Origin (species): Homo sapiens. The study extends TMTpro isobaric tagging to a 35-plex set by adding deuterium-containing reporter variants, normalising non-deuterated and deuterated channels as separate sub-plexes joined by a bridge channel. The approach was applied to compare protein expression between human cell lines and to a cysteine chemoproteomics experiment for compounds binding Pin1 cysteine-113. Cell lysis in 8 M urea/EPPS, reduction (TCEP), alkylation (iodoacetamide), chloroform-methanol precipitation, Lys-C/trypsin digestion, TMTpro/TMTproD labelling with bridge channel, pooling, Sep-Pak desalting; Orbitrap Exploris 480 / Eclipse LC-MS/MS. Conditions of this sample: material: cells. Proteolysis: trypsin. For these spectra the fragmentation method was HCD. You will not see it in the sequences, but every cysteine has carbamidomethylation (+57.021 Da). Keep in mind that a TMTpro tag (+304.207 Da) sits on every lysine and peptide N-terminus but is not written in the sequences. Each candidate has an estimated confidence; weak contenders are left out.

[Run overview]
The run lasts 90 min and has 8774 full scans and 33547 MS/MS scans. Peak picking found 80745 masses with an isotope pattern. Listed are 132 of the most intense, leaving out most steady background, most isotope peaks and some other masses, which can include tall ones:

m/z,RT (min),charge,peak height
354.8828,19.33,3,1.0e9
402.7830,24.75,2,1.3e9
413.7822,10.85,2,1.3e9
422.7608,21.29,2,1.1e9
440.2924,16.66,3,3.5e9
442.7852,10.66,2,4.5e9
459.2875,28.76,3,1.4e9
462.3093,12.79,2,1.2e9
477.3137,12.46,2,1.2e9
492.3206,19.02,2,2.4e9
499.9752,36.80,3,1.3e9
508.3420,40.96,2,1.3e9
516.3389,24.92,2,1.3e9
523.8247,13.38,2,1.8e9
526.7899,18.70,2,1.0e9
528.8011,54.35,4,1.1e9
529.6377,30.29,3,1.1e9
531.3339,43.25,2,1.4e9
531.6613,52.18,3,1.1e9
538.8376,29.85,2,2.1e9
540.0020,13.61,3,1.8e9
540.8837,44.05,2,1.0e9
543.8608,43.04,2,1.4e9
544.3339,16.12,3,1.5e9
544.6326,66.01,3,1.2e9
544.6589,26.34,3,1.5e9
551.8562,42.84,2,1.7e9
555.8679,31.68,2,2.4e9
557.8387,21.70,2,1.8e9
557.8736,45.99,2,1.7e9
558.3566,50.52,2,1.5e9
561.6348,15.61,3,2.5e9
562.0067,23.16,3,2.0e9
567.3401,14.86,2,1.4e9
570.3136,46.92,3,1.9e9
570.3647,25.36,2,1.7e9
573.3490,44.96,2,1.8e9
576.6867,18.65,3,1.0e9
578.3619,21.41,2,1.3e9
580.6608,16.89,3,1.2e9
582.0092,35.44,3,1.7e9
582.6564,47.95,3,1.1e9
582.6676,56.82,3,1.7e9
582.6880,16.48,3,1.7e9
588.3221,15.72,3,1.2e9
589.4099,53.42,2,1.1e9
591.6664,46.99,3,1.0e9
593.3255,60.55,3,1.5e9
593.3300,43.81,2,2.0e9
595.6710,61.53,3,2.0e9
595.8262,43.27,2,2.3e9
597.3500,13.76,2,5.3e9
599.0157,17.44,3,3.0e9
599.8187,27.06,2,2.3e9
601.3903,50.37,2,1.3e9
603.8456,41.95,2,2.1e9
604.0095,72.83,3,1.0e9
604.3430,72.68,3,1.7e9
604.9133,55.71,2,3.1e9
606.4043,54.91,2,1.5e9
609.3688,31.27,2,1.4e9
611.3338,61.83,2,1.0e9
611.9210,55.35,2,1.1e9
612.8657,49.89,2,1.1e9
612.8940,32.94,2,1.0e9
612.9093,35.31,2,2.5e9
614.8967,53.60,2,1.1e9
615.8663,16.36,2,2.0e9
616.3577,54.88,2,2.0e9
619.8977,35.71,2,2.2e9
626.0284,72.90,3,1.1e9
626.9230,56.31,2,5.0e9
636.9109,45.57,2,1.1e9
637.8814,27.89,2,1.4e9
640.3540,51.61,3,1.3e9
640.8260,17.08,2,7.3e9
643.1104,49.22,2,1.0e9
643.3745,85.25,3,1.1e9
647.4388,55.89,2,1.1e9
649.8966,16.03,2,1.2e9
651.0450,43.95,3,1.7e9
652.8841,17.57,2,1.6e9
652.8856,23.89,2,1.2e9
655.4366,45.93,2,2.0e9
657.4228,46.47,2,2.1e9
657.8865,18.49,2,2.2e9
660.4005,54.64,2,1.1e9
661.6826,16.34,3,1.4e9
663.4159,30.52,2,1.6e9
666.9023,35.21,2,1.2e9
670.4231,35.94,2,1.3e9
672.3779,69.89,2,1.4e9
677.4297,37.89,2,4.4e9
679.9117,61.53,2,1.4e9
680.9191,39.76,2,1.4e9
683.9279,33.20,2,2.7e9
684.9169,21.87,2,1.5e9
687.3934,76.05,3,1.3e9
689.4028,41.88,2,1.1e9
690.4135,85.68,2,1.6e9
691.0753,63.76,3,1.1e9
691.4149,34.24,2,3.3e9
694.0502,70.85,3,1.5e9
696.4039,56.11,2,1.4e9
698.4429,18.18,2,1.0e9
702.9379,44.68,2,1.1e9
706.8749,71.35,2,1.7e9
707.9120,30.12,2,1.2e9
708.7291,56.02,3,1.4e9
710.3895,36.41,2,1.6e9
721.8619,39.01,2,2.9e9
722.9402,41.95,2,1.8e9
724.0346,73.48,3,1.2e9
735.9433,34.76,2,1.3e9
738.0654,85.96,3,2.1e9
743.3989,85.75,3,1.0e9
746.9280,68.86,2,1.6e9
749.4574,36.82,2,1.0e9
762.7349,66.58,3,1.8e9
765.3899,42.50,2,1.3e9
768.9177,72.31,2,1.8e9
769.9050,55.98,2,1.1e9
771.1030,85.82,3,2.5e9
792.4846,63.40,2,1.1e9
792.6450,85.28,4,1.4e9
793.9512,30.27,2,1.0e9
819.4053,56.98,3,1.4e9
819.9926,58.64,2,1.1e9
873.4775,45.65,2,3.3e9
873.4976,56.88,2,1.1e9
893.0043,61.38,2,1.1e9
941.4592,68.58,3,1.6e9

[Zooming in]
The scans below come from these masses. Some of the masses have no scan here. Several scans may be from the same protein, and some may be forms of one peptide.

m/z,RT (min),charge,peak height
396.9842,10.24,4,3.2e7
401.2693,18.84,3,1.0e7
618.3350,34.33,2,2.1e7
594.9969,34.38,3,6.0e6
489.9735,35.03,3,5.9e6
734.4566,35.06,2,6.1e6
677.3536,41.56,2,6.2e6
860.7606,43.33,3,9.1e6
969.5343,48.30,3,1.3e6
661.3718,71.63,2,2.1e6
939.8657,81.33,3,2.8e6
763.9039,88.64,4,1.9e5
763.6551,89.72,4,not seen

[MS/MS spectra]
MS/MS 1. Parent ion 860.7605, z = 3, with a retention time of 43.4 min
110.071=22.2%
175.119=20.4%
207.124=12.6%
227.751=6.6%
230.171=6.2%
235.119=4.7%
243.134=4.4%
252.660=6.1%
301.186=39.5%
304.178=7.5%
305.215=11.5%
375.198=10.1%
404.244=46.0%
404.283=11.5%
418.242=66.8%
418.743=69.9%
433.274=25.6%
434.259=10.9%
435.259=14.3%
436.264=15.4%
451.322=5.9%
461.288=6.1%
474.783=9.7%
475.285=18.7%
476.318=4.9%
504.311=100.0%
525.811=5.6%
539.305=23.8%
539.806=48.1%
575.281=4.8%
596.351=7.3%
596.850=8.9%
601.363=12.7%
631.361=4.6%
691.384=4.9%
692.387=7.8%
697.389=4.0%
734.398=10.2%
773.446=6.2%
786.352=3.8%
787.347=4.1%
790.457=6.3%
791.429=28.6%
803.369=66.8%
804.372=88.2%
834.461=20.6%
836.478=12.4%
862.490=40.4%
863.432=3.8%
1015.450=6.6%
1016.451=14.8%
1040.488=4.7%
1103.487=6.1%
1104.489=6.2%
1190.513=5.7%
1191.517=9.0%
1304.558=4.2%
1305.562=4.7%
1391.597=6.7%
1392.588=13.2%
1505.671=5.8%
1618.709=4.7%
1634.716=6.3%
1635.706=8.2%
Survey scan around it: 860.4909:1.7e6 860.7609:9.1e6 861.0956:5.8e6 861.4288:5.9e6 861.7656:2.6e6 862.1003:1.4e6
Sequence: QAPPHIELSNSSPDPMAEAER (confidence 0.99)
Source protein: PALM2-AKAP2 fusion protein (PALM2AKAP2, Q9Y2D5)
Identified fragments: 110.071 -> imm. H, 175.119 -> y1, 305.215 -> whole tag, 375.198 -> y3, 418.242 -> b5++, 418.743 -> b5++ isotope, 433.274 -> b1, 474.783 -> b6++, 476.318 -> a2, 504.311 -> b2, 539.305 -> b7++, 575.281 -> y5, 601.363 -> b3, 786.352 -> y7-NH3, 803.369 -> y7, 1015.450 -> y9

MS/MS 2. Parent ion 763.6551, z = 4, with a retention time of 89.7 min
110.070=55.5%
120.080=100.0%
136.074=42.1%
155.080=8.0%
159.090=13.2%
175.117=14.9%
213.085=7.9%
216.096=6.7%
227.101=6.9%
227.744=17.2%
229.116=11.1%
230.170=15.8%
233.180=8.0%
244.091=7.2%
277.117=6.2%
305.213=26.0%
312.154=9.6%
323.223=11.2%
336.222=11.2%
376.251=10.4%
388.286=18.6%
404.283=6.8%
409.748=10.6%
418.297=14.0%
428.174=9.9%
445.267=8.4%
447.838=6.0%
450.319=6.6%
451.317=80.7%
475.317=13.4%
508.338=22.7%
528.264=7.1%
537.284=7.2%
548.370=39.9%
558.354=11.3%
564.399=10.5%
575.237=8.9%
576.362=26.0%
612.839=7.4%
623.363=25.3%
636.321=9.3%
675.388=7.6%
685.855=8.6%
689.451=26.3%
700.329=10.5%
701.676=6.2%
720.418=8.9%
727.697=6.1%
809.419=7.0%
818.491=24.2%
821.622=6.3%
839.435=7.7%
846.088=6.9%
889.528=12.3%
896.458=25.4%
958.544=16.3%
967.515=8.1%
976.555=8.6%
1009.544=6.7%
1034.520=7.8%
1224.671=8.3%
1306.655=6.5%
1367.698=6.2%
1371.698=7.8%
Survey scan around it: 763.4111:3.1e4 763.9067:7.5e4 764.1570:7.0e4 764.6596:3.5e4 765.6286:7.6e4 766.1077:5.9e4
Sequence: AVTLEASFTPDSQFIMIGSEDGK (confidence 0.99)
Source protein: WD repeat-containing protein 82 (WDR82, Q6UXN9)
Identified fragments: 120.080 -> imm. F, 213.085 -> internal-PD, 216.096 -> internal-SQ, 305.213 -> whole tag, 376.251 -> b1, 428.174 -> internal-PDSQ, 451.317 -> y1, 475.317 -> b2, 508.338 -> y2, 548.370 -> a3, 558.354 -> b3-H2O, 576.362 -> b3, 623.363 -> y3, 689.451 -> b4, 818.491 -> b5, 839.435 -> y5, 889.528 -> b6, 896.458 -> y6, 958.544 -> b7-H2O, 976.555 -> b7, 1009.544 -> y7, 1224.671 -> b9

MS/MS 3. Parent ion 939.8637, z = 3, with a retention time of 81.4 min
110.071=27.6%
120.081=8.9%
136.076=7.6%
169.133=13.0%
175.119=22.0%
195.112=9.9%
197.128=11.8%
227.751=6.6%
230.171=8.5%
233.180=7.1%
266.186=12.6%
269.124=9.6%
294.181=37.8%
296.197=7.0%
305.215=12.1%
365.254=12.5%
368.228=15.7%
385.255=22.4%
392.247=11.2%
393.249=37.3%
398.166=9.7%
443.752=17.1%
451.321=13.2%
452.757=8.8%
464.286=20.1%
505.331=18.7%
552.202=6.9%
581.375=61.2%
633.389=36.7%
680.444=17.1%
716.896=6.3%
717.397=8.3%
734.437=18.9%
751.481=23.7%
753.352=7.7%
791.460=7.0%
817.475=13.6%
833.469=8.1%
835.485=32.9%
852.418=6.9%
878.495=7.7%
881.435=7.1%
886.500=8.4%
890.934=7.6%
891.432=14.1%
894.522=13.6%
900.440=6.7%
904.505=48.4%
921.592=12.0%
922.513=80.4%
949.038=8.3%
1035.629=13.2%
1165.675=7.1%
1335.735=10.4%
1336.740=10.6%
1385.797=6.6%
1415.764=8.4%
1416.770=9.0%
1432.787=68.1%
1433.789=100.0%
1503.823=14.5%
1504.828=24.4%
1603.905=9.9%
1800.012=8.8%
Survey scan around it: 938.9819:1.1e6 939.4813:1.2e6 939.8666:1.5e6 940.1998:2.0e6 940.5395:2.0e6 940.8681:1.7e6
Sequence: SLQTTSPPVVAPGNENGLAVPVPLR (confidence 0.99)
Source protein: Serine/threonine-protein kinase 10 (STK10, O94804)
Identified fragments: 169.133 -> internal-PV-CO, 175.119 -> y1, 195.112 -> internal-PP, 197.128 -> internal-PV, 269.124 -> internal-PGN, 294.181 -> internal-PPV, 296.197 -> internal-PVV, 305.215 -> whole tag, 368.228 -> y3-NH3, 385.255 -> y3, 392.247 -> b1, 393.249 -> internal-PPVV, 398.166 -> internal-PGNE, 464.286 -> internal-PPVVA, 505.331 -> b2, 581.375 -> y5, 633.389 -> b3, 680.444 -> y6, 716.896 -> y14++, 717.397 -> y14++ isotope, 734.437 -> b4, 751.481 -> y7, 817.475 -> b5-H2O, 835.485 -> b5, 894.522 -> a6, 904.505 -> b6-H2O, 921.592 -> y9, 922.513 -> b6, 1035.629 -> y10, 1335.735 -> y13, 1336.740 -> y13 isotope, 1385.797 -> b11, 1415.764 -> y14-NH3, 1416.770 -> y14-NH3 isotope, 1432.787 -> y14, 1433.789 -> y14 isotope, 1503.823 -> y15, 1504.828 -> y15 isotope

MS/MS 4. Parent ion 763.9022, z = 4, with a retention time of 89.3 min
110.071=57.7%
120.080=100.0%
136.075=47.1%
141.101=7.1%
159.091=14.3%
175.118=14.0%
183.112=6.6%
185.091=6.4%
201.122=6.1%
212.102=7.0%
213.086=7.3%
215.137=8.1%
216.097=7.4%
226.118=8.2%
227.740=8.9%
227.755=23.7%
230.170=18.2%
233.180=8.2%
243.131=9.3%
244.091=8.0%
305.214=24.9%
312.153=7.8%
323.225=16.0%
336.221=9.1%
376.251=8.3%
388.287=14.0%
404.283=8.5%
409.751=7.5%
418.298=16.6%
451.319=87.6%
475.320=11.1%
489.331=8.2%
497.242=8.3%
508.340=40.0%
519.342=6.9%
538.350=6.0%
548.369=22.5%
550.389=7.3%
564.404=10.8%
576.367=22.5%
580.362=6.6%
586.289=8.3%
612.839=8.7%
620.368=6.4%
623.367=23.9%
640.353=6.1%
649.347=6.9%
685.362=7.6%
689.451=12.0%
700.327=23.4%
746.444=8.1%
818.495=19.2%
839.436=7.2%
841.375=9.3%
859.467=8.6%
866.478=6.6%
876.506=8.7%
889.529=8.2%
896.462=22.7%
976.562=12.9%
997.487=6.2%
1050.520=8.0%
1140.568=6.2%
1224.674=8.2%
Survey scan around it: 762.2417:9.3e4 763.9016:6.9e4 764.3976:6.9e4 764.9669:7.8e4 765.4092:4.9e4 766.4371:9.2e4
Sequence: AVTLEASFTPDSQFIMIGSEDGK isolated at M+1 (confidence 0.98)
Source protein: WD repeat-containing protein 82 (WDR82, Q6UXN9)
Identified fragments: 120.080 -> imm. F, 183.112 -> internal-VT-H2O, 185.091 -> internal-PD-CO, 201.122 -> internal-VT, 213.086 -> internal-PD, 215.137 -> internal-TL, 216.097 -> internal-SQ, 243.131 -> internal-LE, 305.214 -> whole tag, 376.251 -> b1, 451.319 -> y1, 475.320 -> b2, 508.340 -> y2, 548.369 -> a3, 576.367 -> b3, 623.367 -> y3, 689.451 -> b4, 818.495 -> b5, 839.436 -> y5, 889.529 -> b6, 896.462 -> y6, 976.562 -> b7, 1224.674 -> b9

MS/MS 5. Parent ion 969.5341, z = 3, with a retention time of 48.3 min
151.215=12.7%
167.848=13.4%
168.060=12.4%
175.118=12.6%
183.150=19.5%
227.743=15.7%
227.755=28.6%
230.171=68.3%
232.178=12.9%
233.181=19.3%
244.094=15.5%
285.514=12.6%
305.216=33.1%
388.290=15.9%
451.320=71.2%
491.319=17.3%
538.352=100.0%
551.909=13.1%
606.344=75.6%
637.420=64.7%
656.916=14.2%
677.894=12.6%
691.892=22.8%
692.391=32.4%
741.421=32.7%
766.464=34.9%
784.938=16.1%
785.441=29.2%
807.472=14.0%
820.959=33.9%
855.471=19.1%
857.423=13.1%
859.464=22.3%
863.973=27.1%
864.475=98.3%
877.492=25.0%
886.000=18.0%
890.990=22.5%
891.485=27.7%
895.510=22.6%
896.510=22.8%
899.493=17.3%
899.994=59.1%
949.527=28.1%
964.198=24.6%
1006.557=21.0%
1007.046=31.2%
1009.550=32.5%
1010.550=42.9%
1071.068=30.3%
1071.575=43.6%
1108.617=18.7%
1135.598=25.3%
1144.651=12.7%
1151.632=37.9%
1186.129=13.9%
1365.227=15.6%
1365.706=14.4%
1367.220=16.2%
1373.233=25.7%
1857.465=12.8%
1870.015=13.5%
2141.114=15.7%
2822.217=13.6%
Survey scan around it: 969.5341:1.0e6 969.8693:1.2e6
Sequence: SVDNRPQ[Deamidated]APLVSASAVNEEVSK (confidence 0.15); SVDN[Deamidated]RPQAPLVSASAVNEEVSK (confidence 0.10)
The doubt is over which residue is modified.
Source protein: Brefeldin A-inhibited guanine nucleotide-exchange protein 1 (ARFGEF1, Q9Y6D6), if the peptide is right
Identified fragments (first sequence): 244.094 -> internal-NE, 305.216 -> whole tag, 451.320 -> y1, 491.319 -> b2, 538.352 -> y2, 606.344 -> b3, 637.420 -> y3, 692.391 -> b10++, 766.464 -> y4, 785.441 -> b12++, 820.959 -> b13++, 855.471 -> b14-H2O++, 859.464 -> b5-NH3, 864.475 -> b14++, 877.492 -> y5-H2O, 890.990 -> b15-H2O++, 891.485 -> b15-NH3++, 895.510 -> y5, 896.510 -> y5 isotope, 899.994 -> b15++, 949.527 -> b16++, 1006.557 -> b17++, 1007.046 -> y17-H2O++, 1009.550 -> y6, 1071.068 -> b18++, 1071.575 -> b18++ isotope, 1108.617 -> y7, 1135.598 -> b19++, 2141.114 -> b18

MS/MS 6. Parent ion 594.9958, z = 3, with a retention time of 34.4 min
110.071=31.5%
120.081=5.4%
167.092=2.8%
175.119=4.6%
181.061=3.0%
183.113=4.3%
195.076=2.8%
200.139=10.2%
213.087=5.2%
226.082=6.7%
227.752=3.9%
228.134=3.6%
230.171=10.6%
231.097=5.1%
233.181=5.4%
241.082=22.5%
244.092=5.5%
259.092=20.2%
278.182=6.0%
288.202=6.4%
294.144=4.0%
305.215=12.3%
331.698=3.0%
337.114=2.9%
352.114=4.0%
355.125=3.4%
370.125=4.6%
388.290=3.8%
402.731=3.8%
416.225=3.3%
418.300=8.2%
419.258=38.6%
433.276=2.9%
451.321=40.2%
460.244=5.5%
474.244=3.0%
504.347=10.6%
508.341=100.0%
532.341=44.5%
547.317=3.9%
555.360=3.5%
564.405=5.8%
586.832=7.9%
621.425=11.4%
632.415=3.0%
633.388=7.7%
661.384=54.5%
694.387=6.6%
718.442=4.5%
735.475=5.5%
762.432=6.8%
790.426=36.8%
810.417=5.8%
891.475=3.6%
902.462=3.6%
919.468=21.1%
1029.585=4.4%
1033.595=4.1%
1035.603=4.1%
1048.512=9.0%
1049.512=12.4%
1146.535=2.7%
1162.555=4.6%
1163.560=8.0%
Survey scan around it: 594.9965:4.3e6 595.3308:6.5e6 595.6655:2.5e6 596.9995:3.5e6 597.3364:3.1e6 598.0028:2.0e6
Sequence: NLEEEENLGK (confidence 0.99)
Source protein: Nestin (NES, P48681)
Identified fragments: 200.139 -> internal-NL-CO, 226.082 -> internal-EN-H2O, 228.134 -> internal-NL, 231.097 -> internal-EE-CO, 241.082 -> internal-EE-H2O, 244.092 -> internal-EN, 259.092 -> internal-EE, 305.215 -> whole tag, 419.258 -> b1, 451.321 -> y1, 504.347 -> a2, 508.341 -> y2, 532.341 -> b2, 621.425 -> y3, 633.388 -> a3, 661.384 -> b3, 718.442 -> y4-NH3, 735.475 -> y4, 762.432 -> a4, 790.426 -> b4, 891.475 -> a5, 919.468 -> b5, 1048.512 -> b6, 1162.555 -> b7

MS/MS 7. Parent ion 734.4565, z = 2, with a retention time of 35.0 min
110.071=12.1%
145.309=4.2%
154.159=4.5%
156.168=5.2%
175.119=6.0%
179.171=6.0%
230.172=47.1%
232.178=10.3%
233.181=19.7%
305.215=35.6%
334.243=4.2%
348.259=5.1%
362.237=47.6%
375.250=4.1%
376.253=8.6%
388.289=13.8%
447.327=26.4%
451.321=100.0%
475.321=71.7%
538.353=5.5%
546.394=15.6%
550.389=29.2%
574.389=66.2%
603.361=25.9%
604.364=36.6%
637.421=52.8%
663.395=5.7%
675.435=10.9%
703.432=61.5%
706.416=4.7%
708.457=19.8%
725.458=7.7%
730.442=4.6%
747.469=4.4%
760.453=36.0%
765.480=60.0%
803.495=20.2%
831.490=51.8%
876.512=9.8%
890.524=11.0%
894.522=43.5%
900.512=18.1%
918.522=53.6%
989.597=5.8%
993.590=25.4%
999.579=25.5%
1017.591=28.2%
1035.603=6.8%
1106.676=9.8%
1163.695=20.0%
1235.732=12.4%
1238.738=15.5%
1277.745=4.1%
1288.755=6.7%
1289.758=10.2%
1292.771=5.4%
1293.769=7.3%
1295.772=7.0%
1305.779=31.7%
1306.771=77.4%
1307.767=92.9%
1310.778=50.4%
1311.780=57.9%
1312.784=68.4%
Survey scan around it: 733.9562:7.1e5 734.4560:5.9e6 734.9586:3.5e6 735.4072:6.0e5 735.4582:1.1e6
Sequence: GLVEGASVK (confidence 0.99)
Source protein: Nestin (NES, P48681)
Identified fragments: 305.215 -> whole tag, 334.243 -> a1, 362.237 -> b1, 447.327 -> a2, 451.321 -> y1, 475.321 -> b2, 546.394 -> a3, 550.389 -> y2, 574.389 -> b3, 637.421 -> y3, 675.435 -> a4, 703.432 -> b4, 708.457 -> y4, 747.469 -> y5-H2O, 760.453 -> b5, 765.480 -> y5, 803.495 -> a6, 831.490 -> b6, 876.512 -> y6-H2O, 890.524 -> a7, 894.522 -> y6, 900.512 -> b7-H2O, 918.522 -> b7, 989.597 -> a8, 993.590 -> y7, 999.579 -> b8-H2O, 1017.591 -> b8, 1106.676 -> y8

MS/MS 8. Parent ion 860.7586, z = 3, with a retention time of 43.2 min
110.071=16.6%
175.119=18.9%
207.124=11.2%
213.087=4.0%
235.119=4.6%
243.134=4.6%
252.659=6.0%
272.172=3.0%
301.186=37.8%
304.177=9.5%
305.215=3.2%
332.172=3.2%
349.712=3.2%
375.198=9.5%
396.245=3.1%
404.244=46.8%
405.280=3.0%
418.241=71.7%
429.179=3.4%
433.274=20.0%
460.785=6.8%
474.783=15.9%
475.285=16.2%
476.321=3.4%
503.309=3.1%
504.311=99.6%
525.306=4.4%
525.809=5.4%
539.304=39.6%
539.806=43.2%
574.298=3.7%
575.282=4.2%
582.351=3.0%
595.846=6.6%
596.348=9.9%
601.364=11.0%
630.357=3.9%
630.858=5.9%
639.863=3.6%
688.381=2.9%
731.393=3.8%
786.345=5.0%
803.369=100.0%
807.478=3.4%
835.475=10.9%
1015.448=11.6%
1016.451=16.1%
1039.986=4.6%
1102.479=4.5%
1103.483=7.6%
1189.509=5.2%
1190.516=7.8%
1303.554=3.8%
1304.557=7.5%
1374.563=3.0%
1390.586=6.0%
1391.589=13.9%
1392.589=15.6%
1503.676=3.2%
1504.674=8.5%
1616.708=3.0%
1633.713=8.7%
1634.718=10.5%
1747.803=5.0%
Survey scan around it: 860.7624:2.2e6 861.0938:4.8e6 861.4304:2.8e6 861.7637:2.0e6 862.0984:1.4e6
The same precursor as scan 1 and at about the same time. Shared peaks include that scan's b5++, b6++, b7++, y1, y3, y5, y7 and y9.
Sequence: QAPPHIELSNSSPDPMAEAER (confidence 0.99)
Source protein: PALM2-AKAP2 fusion protein (PALM2AKAP2, Q9Y2D5)
Identified fragments: 110.071 -> imm. H, 175.119 -> y1, 207.124 -> internal-PH-CO, 213.087 -> internal-PD, 235.119 -> internal-PH, 243.134 -> internal-IE, 305.215 -> whole tag, 332.172 -> internal-PPH, 375.198 -> y3, 405.280 -> a1, 418.241 -> b5++, 429.179 -> internal-PMAE, 433.274 -> b1, 474.783 -> b6++, 475.285 -> b6++ isotope, 476.321 -> a2, 504.311 -> b2, 539.304 -> b7++, 539.806 -> b7++ isotope, 574.298 -> internal-PPHIE, 575.282 -> y5, 595.846 -> b8++, 601.364 -> b3, 630.357 -> b9-H2O++, 630.858 -> b9-NH3++, 731.393 -> b11-NH3++, 786.345 -> y7-NH3, 803.369 -> y7, 807.478 -> a5, 835.475 -> b5, 1015.448 -> y9, 1102.479 -> y10, 1189.509 -> y11, 1303.554 -> y12, 1390.586 -> y13, 1503.676 -> y14

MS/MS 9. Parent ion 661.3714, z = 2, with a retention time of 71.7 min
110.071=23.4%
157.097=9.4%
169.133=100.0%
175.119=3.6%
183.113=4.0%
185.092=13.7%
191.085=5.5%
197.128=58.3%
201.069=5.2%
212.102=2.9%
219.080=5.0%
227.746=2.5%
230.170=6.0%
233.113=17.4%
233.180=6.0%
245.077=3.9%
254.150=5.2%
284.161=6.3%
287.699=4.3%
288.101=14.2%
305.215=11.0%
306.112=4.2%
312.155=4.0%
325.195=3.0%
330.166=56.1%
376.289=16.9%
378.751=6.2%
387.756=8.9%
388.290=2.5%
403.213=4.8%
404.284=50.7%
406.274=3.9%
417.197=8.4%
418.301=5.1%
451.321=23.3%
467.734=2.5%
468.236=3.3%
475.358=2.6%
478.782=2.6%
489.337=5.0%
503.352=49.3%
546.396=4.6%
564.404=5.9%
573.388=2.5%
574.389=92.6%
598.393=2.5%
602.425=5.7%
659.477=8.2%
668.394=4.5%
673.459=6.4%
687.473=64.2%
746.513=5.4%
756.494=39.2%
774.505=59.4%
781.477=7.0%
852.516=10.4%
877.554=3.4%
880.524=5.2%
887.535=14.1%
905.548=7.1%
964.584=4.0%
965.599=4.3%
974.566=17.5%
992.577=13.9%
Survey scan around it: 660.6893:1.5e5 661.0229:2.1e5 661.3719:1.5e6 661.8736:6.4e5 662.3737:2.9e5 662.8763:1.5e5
Sequence: VVALSMSPVD (confidence 0.99)
Source protein: WD repeat-containing protein 82 (WDR82, Q6UXN9)
Identified fragments: 157.097 -> internal-SP-CO, 169.133 -> internal-PV-CO, 185.092 -> internal-SP, 191.085 -> internal-SM-CO, 197.128 -> internal-PV, 201.069 -> internal-SM-H2O, 219.080 -> internal-SM, 233.113 -> y2, 284.161 -> internal-SPV, 288.101 -> internal-SMS-H2O, 305.215 -> whole tag, 306.112 -> internal-SMS, 312.155 -> y3-H2O, 330.166 -> y3, 376.289 -> a1, 404.284 -> b1, 417.197 -> y4, 475.358 -> a2, 503.352 -> b2, 546.396 -> a3, 574.389 -> b3, 659.477 -> a4, 687.473 -> b4, 746.513 -> a5, 756.494 -> b5-H2O, 774.505 -> b5, 877.554 -> a6, 887.535 -> b6-H2O, 905.548 -> b6, 964.584 -> a7, 974.566 -> b7-H2O, 992.577 -> b7

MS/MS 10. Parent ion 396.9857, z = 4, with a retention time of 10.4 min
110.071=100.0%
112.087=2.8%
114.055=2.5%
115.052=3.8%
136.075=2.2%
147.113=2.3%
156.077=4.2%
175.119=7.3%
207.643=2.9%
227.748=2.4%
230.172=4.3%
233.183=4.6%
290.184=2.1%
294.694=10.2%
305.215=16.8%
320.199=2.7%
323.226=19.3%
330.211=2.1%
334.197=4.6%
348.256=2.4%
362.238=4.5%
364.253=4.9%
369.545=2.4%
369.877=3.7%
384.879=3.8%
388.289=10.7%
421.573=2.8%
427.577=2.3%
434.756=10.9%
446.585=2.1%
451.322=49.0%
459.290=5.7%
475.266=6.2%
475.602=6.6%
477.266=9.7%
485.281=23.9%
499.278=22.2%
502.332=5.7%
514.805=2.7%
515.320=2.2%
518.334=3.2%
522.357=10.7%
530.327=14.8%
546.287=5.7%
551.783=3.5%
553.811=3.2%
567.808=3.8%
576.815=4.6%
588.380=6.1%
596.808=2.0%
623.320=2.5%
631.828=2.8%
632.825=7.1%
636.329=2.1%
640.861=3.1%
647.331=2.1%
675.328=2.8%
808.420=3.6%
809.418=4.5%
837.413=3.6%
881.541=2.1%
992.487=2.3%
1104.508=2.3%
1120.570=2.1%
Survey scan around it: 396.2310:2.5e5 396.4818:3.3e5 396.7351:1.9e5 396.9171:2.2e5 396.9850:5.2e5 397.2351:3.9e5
Sequence: none found

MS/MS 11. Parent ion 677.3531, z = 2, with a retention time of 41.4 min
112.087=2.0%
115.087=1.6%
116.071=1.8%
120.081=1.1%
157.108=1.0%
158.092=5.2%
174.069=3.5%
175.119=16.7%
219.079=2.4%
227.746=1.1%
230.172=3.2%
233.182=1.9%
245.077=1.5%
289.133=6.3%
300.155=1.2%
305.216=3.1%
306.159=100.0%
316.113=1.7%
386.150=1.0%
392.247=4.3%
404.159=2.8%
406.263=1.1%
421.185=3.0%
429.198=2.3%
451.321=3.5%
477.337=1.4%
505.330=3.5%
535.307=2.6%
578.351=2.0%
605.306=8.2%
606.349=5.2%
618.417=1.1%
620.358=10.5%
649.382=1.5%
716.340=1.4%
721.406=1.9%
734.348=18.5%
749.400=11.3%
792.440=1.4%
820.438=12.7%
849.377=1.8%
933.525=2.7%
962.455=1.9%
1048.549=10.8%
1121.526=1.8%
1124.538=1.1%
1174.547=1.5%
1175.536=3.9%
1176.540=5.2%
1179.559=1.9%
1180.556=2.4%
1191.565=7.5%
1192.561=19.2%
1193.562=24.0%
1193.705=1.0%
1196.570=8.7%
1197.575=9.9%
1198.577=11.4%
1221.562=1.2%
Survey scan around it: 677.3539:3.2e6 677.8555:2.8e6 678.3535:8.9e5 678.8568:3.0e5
Sequence: SLDEAIDMR (confidence 0.99)
Source protein: E3 ubiquitin-protein ligase MSL2 (MSL2, Q9HCI7)
Identified fragments: 112.087 -> imm. R-NH3, 157.108 -> y1-H2O, 158.092 -> y1-NH3, 175.119 -> y1, 245.077 -> internal-DE, 289.133 -> y2-NH3, 300.155 -> internal-AID, 305.216 -> whole tag, 306.159 -> y2, 316.113 -> internal-DEA, 392.247 -> b1, 404.159 -> y3-NH3, 421.185 -> y3, 429.198 -> internal-LDEA, 477.337 -> a2, 505.330 -> b2, 605.306 -> y5, 620.358 -> b3, 716.340 -> y6-H2O, 721.406 -> a4, 734.348 -> y6, 749.400 -> b4, 792.440 -> a5, 820.438 -> b5, 849.377 -> y7, 933.525 -> b6, 962.455 -> y8, 1048.549 -> b7

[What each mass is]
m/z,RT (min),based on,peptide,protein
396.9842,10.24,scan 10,no label,-
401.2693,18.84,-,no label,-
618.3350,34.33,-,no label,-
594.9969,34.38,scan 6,NLEEEENLGK,NES
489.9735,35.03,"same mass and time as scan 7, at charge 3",GLVEGASVK,NES
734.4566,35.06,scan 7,GLVEGASVK,NES
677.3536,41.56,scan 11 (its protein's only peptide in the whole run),SLDEAIDMR,MSL2 (rests on one peptide)
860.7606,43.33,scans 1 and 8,QAPPHIELSNSSPDPMAEAER,PALM2AKAP2
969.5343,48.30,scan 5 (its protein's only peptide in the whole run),SVDNRPQ[Deamidated]APLVSASAVNEEVSK (only a guess),"ARFGEF1, if the peptide is right (rests on one peptide)"
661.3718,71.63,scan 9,VVALSMSPVD,WDR82
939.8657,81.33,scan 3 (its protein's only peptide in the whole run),SLQTTSPPVVAPGNENGLAVPVPLR,STK10 (rests on one peptide)
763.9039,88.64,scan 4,AVTLEASFTPDSQFIMIGSEDGK isolated at M+1,WDR82
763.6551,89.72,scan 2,AVTLEASFTPDSQFIMIGSEDGK,WDR82

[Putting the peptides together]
- Scans 2, 4 and 9: 2 peptides of WD repeat-containing protein 82 (WDR82, Q6UXN9). These scans cover residues 110-119 and 240-262 of its 313 residues.
- Scans 6 and 7: 2 peptides of Nestin (NES, P48681). These scans cover residues 916-925 and 1024-1032 of its 1621 residues.